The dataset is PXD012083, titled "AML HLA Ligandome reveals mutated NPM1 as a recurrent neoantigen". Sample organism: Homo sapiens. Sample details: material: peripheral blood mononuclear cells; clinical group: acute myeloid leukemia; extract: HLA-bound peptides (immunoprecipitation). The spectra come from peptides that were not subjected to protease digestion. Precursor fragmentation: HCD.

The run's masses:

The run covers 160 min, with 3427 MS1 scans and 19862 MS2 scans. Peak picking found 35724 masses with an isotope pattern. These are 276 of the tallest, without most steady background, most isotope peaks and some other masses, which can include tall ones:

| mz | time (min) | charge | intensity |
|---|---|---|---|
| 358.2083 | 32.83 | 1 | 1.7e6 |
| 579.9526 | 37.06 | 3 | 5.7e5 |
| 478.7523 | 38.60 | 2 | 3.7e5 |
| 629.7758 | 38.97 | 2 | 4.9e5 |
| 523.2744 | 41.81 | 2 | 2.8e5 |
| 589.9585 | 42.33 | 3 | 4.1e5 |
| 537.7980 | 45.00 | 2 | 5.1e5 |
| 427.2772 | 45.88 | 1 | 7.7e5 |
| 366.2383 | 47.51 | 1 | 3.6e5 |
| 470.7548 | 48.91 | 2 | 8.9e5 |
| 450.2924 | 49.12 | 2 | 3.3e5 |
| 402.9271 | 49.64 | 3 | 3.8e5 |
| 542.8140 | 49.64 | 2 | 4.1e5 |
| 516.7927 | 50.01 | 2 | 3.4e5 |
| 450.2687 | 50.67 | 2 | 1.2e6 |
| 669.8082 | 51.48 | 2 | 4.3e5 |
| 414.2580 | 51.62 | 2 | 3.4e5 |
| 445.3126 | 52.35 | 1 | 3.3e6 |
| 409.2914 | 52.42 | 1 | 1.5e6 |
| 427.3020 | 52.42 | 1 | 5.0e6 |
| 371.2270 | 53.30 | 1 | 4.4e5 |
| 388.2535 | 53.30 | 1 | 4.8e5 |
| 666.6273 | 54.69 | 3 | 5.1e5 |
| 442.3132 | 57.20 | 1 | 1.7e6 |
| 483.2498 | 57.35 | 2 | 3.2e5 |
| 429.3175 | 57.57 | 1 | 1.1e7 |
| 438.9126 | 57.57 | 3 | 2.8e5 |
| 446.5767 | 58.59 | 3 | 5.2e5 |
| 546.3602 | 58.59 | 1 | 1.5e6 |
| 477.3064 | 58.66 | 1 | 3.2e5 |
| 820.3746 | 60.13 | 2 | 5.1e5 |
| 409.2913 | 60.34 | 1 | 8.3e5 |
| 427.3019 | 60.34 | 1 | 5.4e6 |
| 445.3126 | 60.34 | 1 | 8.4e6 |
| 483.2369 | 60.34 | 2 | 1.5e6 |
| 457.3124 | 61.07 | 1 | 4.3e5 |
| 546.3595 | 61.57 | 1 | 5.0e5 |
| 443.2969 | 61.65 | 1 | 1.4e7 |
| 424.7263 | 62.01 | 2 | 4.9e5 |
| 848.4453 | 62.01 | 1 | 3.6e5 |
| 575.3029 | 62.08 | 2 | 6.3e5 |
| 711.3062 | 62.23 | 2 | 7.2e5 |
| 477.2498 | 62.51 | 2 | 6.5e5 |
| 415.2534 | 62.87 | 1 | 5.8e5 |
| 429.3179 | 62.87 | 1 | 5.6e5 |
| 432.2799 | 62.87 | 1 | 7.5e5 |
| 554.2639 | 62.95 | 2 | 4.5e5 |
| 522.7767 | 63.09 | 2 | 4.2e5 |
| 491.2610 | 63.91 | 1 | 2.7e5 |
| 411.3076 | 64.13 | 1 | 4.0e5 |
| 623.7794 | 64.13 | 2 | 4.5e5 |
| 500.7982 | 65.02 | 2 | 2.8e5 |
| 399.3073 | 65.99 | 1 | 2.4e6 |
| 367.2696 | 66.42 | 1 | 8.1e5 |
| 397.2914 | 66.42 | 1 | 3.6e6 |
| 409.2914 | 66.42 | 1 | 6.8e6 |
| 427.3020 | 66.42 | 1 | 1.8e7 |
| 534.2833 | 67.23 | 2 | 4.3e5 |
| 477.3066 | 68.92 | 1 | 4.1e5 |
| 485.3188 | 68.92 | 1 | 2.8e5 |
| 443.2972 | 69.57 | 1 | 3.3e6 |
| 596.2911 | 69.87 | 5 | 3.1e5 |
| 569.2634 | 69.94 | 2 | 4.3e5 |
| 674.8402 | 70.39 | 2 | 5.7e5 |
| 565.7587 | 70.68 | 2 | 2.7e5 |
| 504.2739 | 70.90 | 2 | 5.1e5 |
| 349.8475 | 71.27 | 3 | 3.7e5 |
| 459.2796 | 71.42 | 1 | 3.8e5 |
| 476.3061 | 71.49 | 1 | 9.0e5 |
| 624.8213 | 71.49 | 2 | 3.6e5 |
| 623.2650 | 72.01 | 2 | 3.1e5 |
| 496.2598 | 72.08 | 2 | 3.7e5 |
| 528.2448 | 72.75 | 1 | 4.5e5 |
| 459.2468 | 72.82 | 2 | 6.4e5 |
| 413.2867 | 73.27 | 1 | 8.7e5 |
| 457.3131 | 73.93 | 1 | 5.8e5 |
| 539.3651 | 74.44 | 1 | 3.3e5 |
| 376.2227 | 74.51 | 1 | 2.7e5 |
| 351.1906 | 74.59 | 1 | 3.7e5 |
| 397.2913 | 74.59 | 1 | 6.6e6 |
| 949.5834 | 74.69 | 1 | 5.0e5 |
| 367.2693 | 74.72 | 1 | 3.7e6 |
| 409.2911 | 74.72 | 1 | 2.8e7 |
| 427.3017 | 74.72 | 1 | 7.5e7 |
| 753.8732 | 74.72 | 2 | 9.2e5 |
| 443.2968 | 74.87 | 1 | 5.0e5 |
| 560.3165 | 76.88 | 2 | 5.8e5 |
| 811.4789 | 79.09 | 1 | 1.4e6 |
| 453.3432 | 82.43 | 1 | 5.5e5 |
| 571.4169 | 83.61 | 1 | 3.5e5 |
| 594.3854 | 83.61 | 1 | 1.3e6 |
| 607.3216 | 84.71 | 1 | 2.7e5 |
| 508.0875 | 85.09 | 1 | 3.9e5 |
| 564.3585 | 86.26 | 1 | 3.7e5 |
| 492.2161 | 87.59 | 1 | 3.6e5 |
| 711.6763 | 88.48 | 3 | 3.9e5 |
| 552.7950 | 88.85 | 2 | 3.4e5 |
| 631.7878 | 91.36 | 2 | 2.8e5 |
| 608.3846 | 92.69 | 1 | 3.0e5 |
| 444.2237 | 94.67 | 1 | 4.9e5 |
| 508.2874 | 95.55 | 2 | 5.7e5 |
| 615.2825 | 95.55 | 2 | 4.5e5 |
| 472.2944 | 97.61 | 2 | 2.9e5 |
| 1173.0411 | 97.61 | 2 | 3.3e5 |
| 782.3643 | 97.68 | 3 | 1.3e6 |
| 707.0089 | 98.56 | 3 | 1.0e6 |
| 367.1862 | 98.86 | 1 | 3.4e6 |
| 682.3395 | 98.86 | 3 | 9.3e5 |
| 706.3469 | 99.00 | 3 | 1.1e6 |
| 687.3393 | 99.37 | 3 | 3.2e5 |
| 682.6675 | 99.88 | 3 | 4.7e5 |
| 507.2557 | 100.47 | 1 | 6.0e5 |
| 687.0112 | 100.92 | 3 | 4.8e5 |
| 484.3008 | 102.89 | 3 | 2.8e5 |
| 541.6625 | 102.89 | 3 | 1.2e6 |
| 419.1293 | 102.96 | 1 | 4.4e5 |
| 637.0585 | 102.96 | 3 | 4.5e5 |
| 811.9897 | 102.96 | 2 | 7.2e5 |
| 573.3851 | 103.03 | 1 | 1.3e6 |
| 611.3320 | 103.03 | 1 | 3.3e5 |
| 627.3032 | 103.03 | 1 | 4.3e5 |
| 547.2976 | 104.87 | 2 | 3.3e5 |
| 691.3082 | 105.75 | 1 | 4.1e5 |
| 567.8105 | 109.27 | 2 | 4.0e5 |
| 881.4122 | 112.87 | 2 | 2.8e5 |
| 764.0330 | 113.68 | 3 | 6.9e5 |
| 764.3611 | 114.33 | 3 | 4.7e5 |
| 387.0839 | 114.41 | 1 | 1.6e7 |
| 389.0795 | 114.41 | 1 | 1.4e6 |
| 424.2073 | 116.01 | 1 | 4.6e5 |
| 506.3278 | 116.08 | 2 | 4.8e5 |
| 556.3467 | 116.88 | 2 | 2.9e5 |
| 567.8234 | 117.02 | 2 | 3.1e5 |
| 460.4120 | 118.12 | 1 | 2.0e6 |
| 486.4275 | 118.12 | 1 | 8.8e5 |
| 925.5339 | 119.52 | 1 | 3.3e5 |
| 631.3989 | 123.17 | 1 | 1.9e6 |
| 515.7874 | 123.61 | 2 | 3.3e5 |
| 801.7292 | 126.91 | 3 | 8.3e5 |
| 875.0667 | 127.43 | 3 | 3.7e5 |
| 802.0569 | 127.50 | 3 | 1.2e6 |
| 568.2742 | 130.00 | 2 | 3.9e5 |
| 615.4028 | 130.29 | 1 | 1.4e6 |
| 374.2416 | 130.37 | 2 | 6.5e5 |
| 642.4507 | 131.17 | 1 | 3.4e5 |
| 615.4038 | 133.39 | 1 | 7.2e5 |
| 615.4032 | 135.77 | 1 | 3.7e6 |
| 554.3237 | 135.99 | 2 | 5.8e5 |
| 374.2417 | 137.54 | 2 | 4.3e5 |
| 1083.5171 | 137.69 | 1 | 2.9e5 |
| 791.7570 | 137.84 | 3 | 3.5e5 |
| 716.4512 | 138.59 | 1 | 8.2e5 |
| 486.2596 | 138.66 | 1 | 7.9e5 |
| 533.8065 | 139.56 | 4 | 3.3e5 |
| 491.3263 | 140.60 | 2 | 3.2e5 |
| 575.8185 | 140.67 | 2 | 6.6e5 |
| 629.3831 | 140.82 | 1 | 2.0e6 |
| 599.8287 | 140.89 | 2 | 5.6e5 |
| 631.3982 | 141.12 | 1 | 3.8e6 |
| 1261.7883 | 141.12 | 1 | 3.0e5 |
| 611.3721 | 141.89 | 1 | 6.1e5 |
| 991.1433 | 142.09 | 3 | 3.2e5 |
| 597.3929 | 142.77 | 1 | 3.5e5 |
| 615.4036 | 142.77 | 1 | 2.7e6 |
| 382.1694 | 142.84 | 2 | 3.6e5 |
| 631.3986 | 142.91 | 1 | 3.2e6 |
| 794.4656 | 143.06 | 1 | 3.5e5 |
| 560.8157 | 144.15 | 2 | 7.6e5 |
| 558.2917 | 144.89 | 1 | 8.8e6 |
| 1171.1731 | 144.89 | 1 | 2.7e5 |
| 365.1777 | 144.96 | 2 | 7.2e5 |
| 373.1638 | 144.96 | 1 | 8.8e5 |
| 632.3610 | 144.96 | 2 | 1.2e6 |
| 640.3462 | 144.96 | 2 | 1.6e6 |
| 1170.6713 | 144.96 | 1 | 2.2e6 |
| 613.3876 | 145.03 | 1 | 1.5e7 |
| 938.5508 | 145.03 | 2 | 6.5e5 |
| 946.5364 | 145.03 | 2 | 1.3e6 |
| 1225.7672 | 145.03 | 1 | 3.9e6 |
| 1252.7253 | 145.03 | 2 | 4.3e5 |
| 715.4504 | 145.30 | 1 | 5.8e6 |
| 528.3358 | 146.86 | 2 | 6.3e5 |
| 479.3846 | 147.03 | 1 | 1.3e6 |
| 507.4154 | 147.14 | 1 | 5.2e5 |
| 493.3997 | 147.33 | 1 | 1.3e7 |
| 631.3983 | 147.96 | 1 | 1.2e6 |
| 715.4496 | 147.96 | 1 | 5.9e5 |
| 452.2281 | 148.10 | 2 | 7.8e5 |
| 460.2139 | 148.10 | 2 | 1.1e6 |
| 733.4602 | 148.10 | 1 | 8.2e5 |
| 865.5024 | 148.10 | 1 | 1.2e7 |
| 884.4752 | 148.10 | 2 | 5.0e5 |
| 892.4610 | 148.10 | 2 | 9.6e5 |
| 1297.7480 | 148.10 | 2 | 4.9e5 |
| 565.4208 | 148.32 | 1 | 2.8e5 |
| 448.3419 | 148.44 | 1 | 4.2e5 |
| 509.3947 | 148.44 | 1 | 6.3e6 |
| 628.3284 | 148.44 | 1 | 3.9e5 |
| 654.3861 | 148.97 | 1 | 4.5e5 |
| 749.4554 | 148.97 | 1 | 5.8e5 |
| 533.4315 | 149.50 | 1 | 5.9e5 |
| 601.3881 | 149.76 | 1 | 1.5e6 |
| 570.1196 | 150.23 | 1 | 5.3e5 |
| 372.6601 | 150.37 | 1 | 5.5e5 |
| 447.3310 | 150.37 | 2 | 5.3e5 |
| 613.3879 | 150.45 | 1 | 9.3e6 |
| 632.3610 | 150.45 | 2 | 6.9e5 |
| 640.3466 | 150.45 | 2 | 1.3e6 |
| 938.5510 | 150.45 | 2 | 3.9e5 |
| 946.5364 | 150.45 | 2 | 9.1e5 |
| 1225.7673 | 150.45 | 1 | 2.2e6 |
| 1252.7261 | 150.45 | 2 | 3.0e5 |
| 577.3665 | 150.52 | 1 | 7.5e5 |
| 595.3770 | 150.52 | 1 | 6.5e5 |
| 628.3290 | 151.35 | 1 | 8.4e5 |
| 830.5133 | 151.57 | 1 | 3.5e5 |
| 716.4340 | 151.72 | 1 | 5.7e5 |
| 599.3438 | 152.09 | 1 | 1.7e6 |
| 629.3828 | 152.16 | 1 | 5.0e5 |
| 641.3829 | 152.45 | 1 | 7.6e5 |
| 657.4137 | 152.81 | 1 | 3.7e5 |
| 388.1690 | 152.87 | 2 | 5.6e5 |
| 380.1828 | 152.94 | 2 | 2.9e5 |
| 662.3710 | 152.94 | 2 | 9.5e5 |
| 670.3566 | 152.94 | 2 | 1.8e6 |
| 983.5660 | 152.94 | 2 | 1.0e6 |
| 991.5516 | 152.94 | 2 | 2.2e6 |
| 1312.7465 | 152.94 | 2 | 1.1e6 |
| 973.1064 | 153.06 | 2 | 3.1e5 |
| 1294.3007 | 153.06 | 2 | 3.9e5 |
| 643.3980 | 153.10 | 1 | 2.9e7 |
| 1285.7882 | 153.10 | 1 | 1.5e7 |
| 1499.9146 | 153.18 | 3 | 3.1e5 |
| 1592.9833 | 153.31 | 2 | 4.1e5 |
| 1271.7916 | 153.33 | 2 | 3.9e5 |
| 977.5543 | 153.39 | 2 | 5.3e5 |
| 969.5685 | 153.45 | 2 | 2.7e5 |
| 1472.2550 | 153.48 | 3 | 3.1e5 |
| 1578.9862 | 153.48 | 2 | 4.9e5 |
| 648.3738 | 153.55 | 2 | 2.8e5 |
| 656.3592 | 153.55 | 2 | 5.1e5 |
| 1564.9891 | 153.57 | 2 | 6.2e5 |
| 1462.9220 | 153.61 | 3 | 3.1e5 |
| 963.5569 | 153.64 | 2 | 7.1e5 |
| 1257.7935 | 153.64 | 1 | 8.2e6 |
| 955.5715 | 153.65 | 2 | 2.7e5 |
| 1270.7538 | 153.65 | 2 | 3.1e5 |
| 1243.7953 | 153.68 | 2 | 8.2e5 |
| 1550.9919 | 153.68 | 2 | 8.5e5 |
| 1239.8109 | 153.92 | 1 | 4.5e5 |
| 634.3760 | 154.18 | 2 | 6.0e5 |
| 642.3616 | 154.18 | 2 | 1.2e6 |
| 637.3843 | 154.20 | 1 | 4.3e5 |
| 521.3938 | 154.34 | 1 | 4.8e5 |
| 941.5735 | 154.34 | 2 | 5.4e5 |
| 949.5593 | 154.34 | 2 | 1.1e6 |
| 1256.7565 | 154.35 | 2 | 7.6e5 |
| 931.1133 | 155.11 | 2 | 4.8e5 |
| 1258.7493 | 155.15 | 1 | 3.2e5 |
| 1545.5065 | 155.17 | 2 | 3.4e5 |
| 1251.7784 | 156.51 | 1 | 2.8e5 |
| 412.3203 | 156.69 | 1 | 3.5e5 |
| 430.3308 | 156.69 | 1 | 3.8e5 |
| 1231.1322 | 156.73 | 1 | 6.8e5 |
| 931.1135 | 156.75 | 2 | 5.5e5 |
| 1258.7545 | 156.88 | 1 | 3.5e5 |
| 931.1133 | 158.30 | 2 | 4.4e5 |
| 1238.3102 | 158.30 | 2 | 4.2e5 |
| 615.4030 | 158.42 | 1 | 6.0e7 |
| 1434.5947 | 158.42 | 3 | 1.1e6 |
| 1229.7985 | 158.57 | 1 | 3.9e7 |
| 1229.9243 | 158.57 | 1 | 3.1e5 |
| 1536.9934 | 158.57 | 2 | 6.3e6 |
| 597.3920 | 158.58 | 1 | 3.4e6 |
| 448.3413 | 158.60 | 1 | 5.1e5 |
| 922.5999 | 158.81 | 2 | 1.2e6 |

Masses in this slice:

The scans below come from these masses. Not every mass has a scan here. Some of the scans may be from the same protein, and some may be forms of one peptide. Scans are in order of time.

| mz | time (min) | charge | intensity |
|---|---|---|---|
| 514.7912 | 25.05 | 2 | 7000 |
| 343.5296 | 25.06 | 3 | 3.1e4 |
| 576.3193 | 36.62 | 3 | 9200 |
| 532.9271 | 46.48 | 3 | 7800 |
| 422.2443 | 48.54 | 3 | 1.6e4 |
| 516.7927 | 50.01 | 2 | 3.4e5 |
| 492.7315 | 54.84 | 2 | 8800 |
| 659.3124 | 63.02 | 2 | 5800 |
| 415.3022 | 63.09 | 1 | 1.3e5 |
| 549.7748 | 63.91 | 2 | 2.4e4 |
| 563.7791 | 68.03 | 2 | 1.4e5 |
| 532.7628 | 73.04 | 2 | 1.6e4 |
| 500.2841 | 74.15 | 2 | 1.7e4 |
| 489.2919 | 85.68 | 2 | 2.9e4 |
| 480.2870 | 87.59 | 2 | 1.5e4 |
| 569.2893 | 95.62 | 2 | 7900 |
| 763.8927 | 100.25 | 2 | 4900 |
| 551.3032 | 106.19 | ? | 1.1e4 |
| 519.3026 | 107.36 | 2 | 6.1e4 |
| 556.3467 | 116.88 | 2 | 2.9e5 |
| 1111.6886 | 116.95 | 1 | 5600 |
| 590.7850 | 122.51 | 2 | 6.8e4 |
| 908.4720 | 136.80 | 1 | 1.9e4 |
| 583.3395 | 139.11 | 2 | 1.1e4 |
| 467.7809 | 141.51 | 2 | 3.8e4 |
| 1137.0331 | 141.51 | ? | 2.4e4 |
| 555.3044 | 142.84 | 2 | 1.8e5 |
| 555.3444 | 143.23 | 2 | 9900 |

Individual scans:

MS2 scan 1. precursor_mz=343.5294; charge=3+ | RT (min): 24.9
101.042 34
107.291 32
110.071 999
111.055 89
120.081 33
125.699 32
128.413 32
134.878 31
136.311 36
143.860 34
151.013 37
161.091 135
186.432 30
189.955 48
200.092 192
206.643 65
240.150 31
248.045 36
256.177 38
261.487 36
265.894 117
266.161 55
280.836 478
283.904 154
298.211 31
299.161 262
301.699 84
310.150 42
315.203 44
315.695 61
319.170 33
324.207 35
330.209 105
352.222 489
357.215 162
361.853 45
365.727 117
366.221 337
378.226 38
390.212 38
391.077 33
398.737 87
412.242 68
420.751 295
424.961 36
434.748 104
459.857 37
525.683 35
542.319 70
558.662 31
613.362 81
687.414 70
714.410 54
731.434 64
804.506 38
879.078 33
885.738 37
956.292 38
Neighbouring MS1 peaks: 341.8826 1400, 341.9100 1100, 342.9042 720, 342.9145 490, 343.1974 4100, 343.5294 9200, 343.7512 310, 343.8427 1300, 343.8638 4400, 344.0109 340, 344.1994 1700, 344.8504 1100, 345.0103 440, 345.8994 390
Leading candidate: RVRFATHAA
Match confidence: 0.99
Peak labels:
110.071 immonium H
120.081 b2-NH3++
161.091 y2+
206.643 b3++
256.177 b2+
310.150 ATH internal
315.695 b5++
357.215 b6-H2O++
366.221 b6++
434.748 b7++
542.319 b4-NH3+
613.362 b5-NH3+
714.410 b6-NH3+
731.434 b6+

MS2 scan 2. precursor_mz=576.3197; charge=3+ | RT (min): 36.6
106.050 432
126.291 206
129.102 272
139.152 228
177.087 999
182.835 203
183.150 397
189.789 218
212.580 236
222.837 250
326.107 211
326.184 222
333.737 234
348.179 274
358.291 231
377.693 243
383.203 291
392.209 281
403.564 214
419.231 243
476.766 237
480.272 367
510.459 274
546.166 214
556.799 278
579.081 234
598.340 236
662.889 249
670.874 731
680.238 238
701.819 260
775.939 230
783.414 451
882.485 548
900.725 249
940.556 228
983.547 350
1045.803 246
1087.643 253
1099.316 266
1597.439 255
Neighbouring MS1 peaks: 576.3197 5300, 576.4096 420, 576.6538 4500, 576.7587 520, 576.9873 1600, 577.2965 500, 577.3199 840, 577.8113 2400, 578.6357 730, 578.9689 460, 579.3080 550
Leading candidate: RKPESNAVTKTAGPIAS
Match confidence: 0.90
Peak labels:
106.050 y1+
177.087 y2+
348.179 b6-NH3++
383.203 b7-H2O++
392.209 b7++
556.799 y12-NH3++
598.340 b5+
670.874 b13++
775.939 b15++
783.414 b7+
882.485 b8+

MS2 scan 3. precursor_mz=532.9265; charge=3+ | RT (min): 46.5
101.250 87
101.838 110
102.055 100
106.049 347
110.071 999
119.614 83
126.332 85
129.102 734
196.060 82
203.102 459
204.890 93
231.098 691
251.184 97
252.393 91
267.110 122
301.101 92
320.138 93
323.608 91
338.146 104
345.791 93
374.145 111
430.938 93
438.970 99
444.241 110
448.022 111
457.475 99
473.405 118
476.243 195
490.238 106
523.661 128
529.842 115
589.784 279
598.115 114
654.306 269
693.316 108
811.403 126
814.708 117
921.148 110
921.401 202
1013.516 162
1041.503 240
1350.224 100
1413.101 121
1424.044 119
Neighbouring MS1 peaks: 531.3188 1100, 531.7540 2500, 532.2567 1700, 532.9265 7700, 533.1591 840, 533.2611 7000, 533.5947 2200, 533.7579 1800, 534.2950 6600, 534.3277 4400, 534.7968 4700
Leading candidate: TEVKSVEMHHEALS
Match confidence: 0.90
Peak labels:
102.055 immonium E
106.049 y1+
110.071 immonium H
203.102 a2+
231.098 b2+
267.110 HE internal
338.146 HEA internal
589.784 b10++
654.306 b11++
1041.503 b9+

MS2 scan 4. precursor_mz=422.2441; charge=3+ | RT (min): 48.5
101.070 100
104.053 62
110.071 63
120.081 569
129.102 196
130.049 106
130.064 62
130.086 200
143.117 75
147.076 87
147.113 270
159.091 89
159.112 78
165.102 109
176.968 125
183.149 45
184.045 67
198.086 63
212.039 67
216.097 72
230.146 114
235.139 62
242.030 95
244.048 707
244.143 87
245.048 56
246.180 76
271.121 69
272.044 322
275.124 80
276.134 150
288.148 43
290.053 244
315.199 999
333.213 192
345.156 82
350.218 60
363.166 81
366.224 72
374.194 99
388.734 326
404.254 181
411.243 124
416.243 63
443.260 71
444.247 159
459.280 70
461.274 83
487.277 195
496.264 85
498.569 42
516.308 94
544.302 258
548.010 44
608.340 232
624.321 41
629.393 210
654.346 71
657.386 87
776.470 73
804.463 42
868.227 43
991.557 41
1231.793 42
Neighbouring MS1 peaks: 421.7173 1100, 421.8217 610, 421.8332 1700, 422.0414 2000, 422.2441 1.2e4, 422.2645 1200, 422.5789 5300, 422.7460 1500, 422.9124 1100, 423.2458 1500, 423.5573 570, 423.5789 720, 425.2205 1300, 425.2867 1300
Leading candidate: MRKAGIFQSVK
Match confidence: 0.99
Peak labels:
101.070 immonium Q
104.053 immonium M
120.081 immonium F
129.102 y1-H2O+
130.086 y1-NH3+
147.113 y1+
198.086 QS-H2O internal
216.097 QS internal
235.139 b4-H2O++
244.143 b4++
246.180 y2+
271.121 b2-NH3+
276.134 FQ internal
288.148 b2+
315.199 y3-H2O+
333.213 y3+
345.156 FQS-H2O internal
363.166 FQS internal
416.243 b3+
443.260 y4-H2O+
444.247 y4-NH3+
461.274 y4+
487.277 b4+
516.308 a5+
544.302 b5+
608.340 y5+
629.393 a6+
657.386 b6+
804.463 b7+

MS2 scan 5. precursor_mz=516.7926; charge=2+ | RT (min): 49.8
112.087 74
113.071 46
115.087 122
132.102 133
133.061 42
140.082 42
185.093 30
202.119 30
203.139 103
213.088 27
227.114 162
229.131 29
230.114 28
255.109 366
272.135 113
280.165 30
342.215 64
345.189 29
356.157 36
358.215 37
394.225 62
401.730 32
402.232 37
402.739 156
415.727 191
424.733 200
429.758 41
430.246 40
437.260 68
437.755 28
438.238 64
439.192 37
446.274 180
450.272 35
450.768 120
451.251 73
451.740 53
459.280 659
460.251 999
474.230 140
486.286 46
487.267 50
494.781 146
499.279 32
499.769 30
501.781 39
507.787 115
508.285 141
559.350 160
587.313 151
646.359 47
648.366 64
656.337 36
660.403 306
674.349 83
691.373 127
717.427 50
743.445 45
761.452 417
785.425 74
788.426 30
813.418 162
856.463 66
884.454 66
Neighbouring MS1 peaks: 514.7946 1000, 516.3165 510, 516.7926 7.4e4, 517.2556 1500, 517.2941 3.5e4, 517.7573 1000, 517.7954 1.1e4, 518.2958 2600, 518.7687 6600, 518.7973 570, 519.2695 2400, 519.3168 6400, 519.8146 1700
Leading candidate: DRTTISRAL
Match confidence: 0.99
Peak labels:
112.087 immonium R-NH3
132.102 y1+
203.139 y2+
255.109 b2-NH3+
272.135 b2+
342.215 y3-NH3+
345.189 a3+
356.157 b3-NH3+
415.727 b7++
446.274 y4+
450.272 y8-H2O++
450.768 y8-NH3++
459.280 y8++
474.230 b4+
507.787 precursor-H2O++
508.285 precursor-NH3++
587.313 b5+
656.337 b6-H2O+
660.403 y6+
674.349 b6+
743.445 y7-H2O+
761.452 y7+
813.418 b7-NH3+
884.454 b8-NH3+

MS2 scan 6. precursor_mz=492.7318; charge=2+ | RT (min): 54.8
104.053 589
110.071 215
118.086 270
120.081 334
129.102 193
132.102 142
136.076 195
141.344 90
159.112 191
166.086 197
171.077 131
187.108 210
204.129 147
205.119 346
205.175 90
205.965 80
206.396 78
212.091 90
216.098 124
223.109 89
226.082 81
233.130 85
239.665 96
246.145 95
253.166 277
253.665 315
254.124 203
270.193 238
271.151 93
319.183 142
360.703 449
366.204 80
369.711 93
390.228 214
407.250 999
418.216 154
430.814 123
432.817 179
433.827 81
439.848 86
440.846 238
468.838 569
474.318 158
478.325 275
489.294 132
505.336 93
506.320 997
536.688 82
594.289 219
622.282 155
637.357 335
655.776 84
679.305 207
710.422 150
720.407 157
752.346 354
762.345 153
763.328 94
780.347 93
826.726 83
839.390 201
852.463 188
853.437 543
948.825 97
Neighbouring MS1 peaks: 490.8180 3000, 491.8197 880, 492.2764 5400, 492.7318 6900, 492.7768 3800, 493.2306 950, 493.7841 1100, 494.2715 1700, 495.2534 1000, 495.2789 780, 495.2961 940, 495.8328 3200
Leading candidate: NRYGMGTSV
Match confidence: 0.99
Peak labels:
104.053 immonium M
118.086 y1+
136.076 immonium Y
187.108 y2-H2O+
205.119 y2+
254.124 b2-NH3+
271.151 b2+
622.282 b5+
679.305 b6+
762.345 b7-H2O+
763.328 b7-NH3+
780.347 b7+

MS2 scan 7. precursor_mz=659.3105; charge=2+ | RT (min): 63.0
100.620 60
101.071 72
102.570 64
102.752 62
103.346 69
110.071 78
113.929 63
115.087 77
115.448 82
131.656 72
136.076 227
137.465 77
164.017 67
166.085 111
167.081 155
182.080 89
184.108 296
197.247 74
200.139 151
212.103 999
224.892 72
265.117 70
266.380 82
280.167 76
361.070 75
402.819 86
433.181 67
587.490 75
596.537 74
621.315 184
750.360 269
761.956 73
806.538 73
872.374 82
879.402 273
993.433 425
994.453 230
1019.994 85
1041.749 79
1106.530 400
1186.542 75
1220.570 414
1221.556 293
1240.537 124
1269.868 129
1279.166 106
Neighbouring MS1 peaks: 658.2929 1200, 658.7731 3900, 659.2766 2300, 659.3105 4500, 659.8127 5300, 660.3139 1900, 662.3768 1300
Leading candidate: PNLNEEQRNGF
Match confidence: 0.99
Peak labels:
101.071 immonium Q
166.085 y1+
184.108 a2+
212.103 b2+
621.315 y5+
750.360 y6+
879.402 y7+
993.433 y8+
1106.530 y9+
1220.570 y10+

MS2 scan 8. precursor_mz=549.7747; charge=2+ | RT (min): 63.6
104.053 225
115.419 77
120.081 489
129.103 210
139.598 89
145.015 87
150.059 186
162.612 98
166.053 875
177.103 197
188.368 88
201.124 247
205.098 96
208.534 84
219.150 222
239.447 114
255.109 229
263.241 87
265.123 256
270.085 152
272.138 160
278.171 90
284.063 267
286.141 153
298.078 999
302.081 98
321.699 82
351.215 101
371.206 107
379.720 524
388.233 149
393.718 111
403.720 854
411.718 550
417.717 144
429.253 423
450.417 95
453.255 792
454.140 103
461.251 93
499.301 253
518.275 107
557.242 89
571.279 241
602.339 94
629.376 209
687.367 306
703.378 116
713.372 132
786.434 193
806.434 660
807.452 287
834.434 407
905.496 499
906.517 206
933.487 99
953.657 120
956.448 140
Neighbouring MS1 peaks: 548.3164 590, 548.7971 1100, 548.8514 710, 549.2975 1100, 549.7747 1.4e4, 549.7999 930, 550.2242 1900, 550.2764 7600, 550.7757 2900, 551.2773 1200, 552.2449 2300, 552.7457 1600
Leading candidate: DRVKMGFVM(+15.99)
Match confidence: 0.99
Peak labels:
104.053 immonium M
120.081 immonium F
166.053 y1+
201.124 y2-CH4SO+
255.109 b2-NH3+
265.123 y2+
272.138 b2+
371.206 b3+
417.717 b7++
499.301 b4+
687.367 b6+
806.434 a7+
834.434 b7+
933.487 b8+

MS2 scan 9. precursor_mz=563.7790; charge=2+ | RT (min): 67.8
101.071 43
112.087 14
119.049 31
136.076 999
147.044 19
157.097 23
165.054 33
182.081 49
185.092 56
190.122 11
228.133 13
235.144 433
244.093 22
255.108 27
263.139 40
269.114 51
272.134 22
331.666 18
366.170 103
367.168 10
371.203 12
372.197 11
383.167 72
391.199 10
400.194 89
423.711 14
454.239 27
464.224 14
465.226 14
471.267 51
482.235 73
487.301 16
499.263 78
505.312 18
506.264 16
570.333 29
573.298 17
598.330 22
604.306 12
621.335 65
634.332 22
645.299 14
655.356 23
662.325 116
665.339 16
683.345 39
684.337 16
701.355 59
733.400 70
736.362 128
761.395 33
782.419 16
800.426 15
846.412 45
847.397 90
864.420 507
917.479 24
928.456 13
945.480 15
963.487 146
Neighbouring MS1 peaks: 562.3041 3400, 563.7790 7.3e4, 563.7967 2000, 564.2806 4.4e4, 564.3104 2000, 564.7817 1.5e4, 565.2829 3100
Leading candidate: YVQDRVPSY
Match confidence: 0.99
Peak labels:
101.071 immonium Q
112.087 immonium R-NH3
136.076 immonium Y
157.097 PS-CO internal
182.081 y1+
185.092 PS internal
228.133 VQ internal
235.144 a2+
244.093 QD internal
263.139 b2+
269.114 y2+
272.134 DR internal
331.666 b5++
366.170 y3+
371.203 DRV internal
372.197 b6-H2O++
391.199 b3+
400.194 QDR internal
423.711 y7-H2O++
499.263 VQDR internal
604.306 y5-NH3+
621.335 y5+
634.332 a5+
645.299 b5-NH3+
662.325 b5+
733.400 a6+
736.362 y6+
761.395 b6+
846.412 y7-H2O+
847.397 y7-NH3+
864.420 y7+
917.479 a8+
928.456 b8-NH3+
945.480 b8+
963.487 y8+

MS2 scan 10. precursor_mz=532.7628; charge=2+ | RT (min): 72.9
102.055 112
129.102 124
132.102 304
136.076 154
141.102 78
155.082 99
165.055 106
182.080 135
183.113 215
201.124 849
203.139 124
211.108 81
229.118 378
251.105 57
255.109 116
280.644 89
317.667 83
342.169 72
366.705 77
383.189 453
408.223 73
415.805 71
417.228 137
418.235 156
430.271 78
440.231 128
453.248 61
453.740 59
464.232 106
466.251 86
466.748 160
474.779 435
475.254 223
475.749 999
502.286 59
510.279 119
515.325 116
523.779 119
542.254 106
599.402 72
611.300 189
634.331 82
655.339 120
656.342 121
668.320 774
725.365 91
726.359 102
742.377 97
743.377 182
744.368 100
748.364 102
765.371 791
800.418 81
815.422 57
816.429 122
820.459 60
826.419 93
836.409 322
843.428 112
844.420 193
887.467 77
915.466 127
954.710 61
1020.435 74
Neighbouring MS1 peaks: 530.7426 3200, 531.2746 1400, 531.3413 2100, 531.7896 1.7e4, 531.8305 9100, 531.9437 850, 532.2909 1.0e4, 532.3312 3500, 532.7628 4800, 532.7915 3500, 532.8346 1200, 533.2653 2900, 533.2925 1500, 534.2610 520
Leading candidate: EVAPGFGRTM
Match confidence: 0.99
Peak labels:
102.055 a1+
201.124 a2+
211.108 b2-H2O+
229.118 b2+
251.105 y2+
383.189 y7++
464.232 y4+
611.300 y5+
668.320 y6+
765.371 y7+
836.409 y8+
887.467 a9+
915.466 b9+

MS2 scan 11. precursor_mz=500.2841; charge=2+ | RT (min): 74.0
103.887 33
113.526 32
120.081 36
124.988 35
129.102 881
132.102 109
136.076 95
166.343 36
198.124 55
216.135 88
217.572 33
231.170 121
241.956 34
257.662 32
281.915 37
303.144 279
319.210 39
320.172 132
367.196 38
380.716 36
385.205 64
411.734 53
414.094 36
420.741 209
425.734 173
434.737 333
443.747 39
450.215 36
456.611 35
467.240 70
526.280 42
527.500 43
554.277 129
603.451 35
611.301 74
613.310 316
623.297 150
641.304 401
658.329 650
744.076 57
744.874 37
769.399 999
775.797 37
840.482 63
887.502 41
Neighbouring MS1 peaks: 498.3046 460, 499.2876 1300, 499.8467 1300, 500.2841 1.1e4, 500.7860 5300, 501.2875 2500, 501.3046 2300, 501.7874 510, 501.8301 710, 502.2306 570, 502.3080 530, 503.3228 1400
Leading candidate: YRFSSKVL
Match confidence: 0.99
Peak labels:
120.081 immonium F
132.102 y1+
136.076 immonium Y
198.124 SK-H2O internal
216.135 SK internal
231.170 y2+
303.144 b2-NH3+
320.172 b2+
385.205 b6++
425.734 b7-H2O++
434.737 b7++
450.215 b3-NH3+
467.240 b3+
526.280 a4+
554.277 b4+
613.310 a5+
623.297 b5-H2O+
641.304 b5+
769.399 b6+

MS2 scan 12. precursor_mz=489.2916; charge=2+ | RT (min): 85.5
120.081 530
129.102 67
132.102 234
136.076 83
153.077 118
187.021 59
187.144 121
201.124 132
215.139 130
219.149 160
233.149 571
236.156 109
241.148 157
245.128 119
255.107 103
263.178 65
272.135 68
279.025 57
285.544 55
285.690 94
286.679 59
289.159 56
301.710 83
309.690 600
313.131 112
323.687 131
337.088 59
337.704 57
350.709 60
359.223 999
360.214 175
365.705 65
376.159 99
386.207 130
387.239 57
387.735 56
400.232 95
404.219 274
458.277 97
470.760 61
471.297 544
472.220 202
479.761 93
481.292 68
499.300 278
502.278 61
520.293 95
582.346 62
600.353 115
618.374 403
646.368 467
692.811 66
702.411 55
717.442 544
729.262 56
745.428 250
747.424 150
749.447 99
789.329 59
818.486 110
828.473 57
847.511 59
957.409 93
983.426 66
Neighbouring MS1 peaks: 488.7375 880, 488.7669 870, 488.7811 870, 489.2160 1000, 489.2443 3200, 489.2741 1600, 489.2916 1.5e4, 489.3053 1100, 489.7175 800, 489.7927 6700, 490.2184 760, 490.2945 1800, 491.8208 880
Leading candidate: DRKVFVTL
Match confidence: 0.99
Peak labels:
120.081 immonium F
132.102 y1+
215.139 y2-H2O+
233.149 y2+
241.148 b4-H2O++
255.107 b2-NH3+
272.135 b2+
323.687 b5++
400.232 b3+
481.292 b4-H2O+
499.300 b4+
618.374 a5+
646.368 b5+
717.442 a6+
745.428 b6+
828.473 b7-H2O+

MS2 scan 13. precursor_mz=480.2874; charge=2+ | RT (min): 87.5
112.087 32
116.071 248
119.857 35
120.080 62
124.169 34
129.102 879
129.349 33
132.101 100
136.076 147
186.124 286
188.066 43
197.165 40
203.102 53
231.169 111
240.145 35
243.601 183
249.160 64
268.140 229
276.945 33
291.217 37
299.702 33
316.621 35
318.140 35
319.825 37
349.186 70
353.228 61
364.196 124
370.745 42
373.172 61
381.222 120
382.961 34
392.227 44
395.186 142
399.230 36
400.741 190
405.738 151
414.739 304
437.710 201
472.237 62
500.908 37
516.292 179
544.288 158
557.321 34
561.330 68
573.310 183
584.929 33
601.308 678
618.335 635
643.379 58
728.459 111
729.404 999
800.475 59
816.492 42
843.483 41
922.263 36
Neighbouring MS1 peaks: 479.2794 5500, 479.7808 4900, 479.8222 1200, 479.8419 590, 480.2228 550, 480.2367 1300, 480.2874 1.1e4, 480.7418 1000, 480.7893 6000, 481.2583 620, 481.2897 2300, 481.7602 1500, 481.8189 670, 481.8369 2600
Leading candidate: (-17.03)-QRLYGKVL
Match confidence: 0.99
Peak labels:
112.087 immonium R-NH3
132.101 y1+
136.076 immonium Y
186.124 GK internal
231.169 y2+
240.145 a2+
268.140 b2+
349.186 YGK internal
353.228 a3+
364.196 b3-NH3+
381.222 b3+
405.738 b7-H2O++
414.739 b7++
516.292 a4+
544.288 b4+
573.310 a5+
601.308 b5+
729.404 b6+

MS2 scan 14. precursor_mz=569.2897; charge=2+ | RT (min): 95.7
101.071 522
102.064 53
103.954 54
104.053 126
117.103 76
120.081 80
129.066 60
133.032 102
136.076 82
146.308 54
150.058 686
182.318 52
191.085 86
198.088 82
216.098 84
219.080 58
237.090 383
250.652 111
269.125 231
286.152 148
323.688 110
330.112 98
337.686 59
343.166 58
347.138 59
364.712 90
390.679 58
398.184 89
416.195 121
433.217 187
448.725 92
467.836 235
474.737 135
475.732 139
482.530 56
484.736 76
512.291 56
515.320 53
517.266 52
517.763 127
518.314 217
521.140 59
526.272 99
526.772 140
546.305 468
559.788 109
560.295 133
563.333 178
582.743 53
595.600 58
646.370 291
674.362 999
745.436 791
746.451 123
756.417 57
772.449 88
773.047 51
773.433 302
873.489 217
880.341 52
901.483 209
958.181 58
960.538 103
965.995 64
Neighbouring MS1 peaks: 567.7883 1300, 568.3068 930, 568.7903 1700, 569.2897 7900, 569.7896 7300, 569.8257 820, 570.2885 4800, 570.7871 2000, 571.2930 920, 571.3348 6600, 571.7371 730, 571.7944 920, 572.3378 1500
Leading candidate: ERFLQVQSM
Match confidence: 0.99
Peak labels:
101.071 immonium Q
104.053 immonium M
120.081 immonium F
150.058 y1+
198.088 QS-H2O internal
216.098 QS internal
219.080 y2-H2O+
237.090 y2+
269.125 b2-NH3+
286.152 b2+
337.686 b5++
347.138 y3-H2O+
416.195 b3-NH3+
433.217 b3+
546.305 b4+
560.295 precursor-H2O++
646.370 a5+
674.362 b5+
745.436 a6+
756.417 b6-NH3+
773.433 b6+
873.489 a7+
901.483 b7+

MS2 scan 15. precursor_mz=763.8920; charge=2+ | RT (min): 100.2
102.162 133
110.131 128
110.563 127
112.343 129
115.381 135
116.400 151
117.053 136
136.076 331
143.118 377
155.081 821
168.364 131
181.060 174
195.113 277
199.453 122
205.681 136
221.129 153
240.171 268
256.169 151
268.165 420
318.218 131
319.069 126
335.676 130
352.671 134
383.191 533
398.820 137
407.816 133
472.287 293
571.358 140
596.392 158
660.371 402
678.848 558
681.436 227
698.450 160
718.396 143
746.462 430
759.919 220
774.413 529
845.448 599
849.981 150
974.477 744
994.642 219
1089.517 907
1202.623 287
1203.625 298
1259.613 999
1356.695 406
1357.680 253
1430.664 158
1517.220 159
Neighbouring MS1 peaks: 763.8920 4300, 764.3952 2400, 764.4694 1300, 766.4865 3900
Leading candidate: GIPGLDEANTSPRLS
Match confidence: 0.99
Peak labels:
143.118 a2+
155.081 PG internal
240.171 a3+
268.165 b3+
383.191 PGLD internal
472.287 y4+
660.371 y6+
678.848 y13++
774.413 y7+
845.448 y8+
974.477 y9+
1089.517 y10+
1202.623 y11+
1203.625 y11+ M+1
1259.613 y12+
1356.695 y13+

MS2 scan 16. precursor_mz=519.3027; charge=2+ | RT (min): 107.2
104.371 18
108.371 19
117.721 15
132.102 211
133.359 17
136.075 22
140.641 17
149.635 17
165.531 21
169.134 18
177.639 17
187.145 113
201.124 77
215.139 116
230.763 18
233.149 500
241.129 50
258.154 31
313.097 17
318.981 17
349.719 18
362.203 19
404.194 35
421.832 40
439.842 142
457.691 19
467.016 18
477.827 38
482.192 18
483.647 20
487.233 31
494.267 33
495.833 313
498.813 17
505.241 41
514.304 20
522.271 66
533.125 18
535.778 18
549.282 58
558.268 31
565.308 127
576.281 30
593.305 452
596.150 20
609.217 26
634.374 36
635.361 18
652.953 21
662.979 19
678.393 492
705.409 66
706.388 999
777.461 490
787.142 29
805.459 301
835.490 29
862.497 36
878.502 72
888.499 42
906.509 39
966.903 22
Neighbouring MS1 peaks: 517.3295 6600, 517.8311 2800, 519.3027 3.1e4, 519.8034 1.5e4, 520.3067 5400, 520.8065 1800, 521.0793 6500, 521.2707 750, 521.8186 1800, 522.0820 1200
Leading candidate: TRYTALVTL
Match confidence: 0.99
Peak labels:
132.102 y1+
136.075 immonium Y
201.124 VT internal
215.139 y2-H2O+
233.149 y2+
241.129 b2-NH3+
258.154 b2+
404.194 b3-NH3+
505.241 b4-NH3+
522.271 b4+
565.308 a5+
576.281 b5-NH3+
593.305 b5+
678.393 a6+
706.388 b6+
777.461 a7+
805.459 b7+
888.499 b8-H2O+
906.509 b8+

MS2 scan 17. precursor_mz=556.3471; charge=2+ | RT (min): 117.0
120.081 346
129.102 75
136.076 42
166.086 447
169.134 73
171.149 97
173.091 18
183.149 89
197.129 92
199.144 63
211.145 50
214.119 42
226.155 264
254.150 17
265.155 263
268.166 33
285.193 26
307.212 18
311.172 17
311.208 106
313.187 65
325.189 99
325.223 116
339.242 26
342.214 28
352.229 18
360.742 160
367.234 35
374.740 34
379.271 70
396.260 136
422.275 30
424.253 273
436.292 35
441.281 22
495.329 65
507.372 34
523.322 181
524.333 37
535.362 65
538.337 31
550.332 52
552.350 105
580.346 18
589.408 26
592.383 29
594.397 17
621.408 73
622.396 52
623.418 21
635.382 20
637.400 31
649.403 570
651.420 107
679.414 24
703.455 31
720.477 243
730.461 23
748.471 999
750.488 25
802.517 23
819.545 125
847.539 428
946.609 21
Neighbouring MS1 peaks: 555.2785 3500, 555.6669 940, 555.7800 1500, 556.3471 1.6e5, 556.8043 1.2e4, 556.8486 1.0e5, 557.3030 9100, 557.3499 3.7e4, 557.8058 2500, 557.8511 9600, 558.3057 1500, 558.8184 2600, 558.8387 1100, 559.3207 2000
Leading candidate: VPKPIGGVVVF
Match confidence: 0.99
Peak labels:
120.081 immonium F
166.086 y1+
169.134 a2+
171.149 VV-CO internal
183.149 PI-CO internal
197.129 b2+
199.144 VV internal
211.145 PI internal
214.119 GGV internal
226.155 PK internal
265.155 y2+
268.166 PIG internal
307.212 b3-H2O+
313.187 GGVV internal
325.189 PIGG internal
325.223 b3+
374.740 b8++
396.260 KPIG internal
422.275 b4+
424.253 PIGGV internal
436.292 PKPI internal
523.322 PIGGVV internal
535.362 b5+
550.332 PKPIGG internal
592.383 b6+
621.408 a7+
649.403 b7+
720.477 a8+
730.461 b8-H2O+
748.471 b8+
819.545 a9+
847.539 b9+
946.609 b10+

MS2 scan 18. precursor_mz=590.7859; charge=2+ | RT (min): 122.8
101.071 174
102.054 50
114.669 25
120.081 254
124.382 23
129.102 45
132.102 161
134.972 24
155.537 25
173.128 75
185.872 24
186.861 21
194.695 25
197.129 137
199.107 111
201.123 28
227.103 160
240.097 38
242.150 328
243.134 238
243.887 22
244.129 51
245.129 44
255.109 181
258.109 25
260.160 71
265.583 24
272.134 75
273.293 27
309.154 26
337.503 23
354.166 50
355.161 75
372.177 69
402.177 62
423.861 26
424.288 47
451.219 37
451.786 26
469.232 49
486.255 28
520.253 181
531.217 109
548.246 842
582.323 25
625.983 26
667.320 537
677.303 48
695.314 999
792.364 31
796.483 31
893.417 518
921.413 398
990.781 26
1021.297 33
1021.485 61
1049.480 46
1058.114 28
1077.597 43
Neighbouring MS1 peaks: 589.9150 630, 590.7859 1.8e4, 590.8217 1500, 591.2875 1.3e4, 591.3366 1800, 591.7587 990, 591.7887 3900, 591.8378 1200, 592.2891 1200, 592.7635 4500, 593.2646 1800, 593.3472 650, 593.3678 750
Leading candidate: DRFEFPEQL
Match confidence: 0.99
Peak labels:
101.071 immonium Q
102.054 immonium E
120.081 immonium F
132.102 y1+
199.107 PE-CO internal
227.103 PE internal
240.097 EQ-H2O internal
242.150 y2-H2O+
243.134 y2-NH3+
245.129 FP internal
255.109 b2-NH3+
258.109 EQ internal
260.160 y2+
272.134 b2+
355.161 PEQ internal
372.177 y3-NH3+
402.177 b3-NH3+
469.232 y4-NH3+
486.255 y4+
520.253 a4+
531.217 b4-NH3+
548.246 b4+
667.320 a5+
677.303 b5-H2O+
695.314 b5+
792.364 b6+
893.417 a7+
921.413 b7+

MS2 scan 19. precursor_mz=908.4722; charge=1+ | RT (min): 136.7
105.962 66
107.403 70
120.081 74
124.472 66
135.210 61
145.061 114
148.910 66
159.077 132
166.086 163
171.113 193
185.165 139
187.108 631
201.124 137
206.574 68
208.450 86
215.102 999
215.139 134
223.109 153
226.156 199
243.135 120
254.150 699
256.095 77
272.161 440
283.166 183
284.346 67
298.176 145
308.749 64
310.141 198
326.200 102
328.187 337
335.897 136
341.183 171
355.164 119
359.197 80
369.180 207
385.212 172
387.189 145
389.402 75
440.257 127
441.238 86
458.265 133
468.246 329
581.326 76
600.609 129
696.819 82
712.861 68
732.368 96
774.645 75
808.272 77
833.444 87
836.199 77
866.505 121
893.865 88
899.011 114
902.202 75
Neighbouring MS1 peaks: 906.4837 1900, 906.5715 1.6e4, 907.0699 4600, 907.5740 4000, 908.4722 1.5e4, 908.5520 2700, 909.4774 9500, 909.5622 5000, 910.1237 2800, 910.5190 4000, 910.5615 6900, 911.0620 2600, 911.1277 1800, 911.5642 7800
Leading candidate: DVIGTLSGF
Match confidence: 0.98
Peak labels:
120.081 immonium F
166.086 y1+
187.108 a2+
215.102 b2+
223.109 y2+
254.150 IGT-H2O internal
272.161 IGT internal
310.141 y3+
328.187 b3+
385.212 b4+
468.246 b5-H2O+
581.326 b6-H2O+

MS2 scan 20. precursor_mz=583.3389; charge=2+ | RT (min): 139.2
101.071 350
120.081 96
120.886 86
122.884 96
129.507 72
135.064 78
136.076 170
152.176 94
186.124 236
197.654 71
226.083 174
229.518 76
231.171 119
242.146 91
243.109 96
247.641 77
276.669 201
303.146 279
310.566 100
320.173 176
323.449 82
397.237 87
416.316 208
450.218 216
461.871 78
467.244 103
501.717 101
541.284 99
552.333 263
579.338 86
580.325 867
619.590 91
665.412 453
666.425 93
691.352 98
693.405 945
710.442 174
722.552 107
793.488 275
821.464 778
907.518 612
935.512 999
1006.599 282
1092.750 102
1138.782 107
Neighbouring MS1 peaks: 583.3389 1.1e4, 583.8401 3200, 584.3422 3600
Leading candidate: YRFLIQNVL
Match confidence: 0.99
Peak labels:
101.071 immonium Q
120.081 immonium F
136.076 immonium Y
231.171 y2+
243.109 QN internal
303.146 b2-NH3+
320.173 b2+
450.218 b3-NH3+
467.244 b3+
552.333 a4+
580.325 b4+
665.412 a5+
693.405 b5+
821.464 b6+
907.518 a7+
935.512 b7+

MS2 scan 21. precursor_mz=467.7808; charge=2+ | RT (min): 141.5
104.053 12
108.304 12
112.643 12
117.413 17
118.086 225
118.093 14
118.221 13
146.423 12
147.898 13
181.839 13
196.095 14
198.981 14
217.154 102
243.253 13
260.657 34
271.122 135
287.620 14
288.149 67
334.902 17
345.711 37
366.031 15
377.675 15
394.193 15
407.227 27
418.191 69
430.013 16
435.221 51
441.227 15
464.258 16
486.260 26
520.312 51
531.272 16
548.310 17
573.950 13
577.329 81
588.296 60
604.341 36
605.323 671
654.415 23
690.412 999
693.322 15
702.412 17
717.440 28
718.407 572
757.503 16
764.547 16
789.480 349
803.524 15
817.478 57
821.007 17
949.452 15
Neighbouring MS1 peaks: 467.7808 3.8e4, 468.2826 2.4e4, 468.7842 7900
Leading candidate: MRFLGLVV
Match confidence: 0.99
Peak labels:
104.053 immonium M
118.086 y1+
217.154 y2+
271.122 b2-NH3+
288.149 b2+
407.227 a3+
418.191 b3-NH3+
435.221 b3+
531.272 b4-NH3+
577.329 a5+
588.296 b5-NH3+
605.323 b5+
690.412 a6+
718.407 b6+
789.480 a7+
803.524 y7+
817.478 b7+

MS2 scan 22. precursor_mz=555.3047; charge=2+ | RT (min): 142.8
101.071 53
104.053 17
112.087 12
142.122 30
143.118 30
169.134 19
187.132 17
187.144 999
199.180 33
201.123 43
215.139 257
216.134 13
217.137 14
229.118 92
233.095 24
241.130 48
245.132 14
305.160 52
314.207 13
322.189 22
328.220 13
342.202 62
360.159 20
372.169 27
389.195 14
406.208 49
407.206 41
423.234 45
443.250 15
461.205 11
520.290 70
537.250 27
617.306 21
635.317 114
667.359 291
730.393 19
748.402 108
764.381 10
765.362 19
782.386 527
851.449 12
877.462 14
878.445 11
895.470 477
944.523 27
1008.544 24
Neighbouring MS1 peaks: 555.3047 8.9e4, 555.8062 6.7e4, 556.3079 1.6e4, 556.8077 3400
Leading candidate: TLIDIMTRF
Match confidence: 0.99
Peak labels:
104.053 immonium M
112.087 immonium R-NH3
187.144 a2+
201.123 ID-CO internal
215.139 b2+
217.137 IM-CO internal
229.118 ID internal
233.095 MT internal
245.132 IM internal
305.160 y2-NH3+
322.189 y2+
328.220 b3+
342.202 LID internal
360.159 DIM internal
389.195 MTR internal
406.208 y3-NH3+
423.234 y3+
443.250 b4+
461.205 DIMT internal
537.250 y4-NH3+
667.359 y5+
764.381 y6-H2O+
765.362 y6-NH3+
782.386 y6+
877.462 y7-H2O+
878.445 y7-NH3+
895.470 y7+
944.523 b8+

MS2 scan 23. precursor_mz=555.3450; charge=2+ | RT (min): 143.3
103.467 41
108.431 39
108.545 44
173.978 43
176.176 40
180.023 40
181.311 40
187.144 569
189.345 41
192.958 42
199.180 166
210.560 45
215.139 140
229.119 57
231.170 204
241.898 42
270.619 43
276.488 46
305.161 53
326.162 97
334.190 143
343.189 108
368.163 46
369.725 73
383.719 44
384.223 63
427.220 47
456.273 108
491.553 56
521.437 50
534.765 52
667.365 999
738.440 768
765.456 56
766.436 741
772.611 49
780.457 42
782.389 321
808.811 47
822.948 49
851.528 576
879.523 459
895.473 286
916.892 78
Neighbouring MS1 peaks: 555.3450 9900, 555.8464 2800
Leading candidate: WRLPNVLIV
Match confidence: 0.99
Peak labels:
231.170 y2+
326.162 b2-NH3+
334.190 b5++
343.189 b2+
383.719 b6++
456.273 b3+
667.365 b5+
738.440 a6+
766.436 b6+
851.528 a7+
879.523 b7+

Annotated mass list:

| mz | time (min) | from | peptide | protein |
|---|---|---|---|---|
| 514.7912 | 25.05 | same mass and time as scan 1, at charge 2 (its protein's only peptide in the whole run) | RVRFATHAA | SFPQ (rests on one peptide) |
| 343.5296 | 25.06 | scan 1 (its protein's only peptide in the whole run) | RVRFATHAA | SFPQ (rests on one peptide) |
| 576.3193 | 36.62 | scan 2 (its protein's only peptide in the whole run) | RKPESNAVTKTAGPIAS | MAP4 (rests on one peptide) |
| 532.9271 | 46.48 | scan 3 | TEVKSVEMHHEALS | EEF1A1 (or a close relative) |
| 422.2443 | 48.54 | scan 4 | MRKAGIFQSVK | COX6C |
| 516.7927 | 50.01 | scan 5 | DRTTISRAL | GOLGA2 |
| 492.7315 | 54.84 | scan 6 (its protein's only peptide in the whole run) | NRYGMGTSV | PDHA1 (rests on one peptide) |
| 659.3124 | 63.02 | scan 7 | PNLNEEQRNGF | spa of Staphylococcus aureus, a contaminant |
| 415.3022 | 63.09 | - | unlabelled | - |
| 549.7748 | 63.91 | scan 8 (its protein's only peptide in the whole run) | DRVKMGFVM(+15.99) | ROMO1 (rests on one peptide) |
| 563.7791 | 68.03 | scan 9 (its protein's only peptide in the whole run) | YVQDRVPSY | MARCHF7 (rests on one peptide) |
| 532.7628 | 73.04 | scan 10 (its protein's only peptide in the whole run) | EVAPGFGRTM | BEGAIN (rests on one peptide) |
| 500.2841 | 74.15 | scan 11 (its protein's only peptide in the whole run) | YRFSSKVL | CUL1 (rests on one peptide) |
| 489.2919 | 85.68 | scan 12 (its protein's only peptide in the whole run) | DRKVFVTL | ARRB2 (rests on one peptide) |
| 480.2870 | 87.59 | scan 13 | (-17.03)-QRLYGKVL | PTBP3 |
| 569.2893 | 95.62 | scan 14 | ERFLQVQSM | DOCK2 |
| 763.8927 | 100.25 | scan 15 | GIPGLDEANTSPRLS | DOCK2 |
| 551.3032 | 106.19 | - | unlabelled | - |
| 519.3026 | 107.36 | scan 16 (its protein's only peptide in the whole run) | TRYTALVTL | MACF1 (or a close relative) (rests on one peptide) |
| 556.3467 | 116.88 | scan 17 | VPKPIGGVVVF | CPSF1 |
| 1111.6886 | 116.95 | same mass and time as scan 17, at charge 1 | VPKPIGGVVVF | CPSF1 |
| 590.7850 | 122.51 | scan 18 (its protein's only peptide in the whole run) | DRFEFPEQL | USP7 (rests on one peptide) |
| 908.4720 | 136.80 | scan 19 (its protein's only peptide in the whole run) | DVIGTLSGF | NIPA2 (rests on one peptide) |
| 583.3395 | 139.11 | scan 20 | YRFLIQNVL | IARS1 |
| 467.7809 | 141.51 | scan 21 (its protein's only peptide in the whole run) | MRFLGLVV | LIPA (rests on one peptide) |
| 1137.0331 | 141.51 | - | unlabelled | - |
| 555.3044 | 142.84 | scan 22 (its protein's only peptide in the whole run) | TLIDIMTRF | HK1 (rests on one peptide) |
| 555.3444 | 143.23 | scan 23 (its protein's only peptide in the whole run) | WRLPNVLIV | USP19 (rests on one peptide) |

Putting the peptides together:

- Scans 14 and 15: 2 peptides of Dedicator of cytokinesis protein 2 (DOCK2, Q92608). These scans cover residues 112-120 and 1770-1784 of its 1830 residues.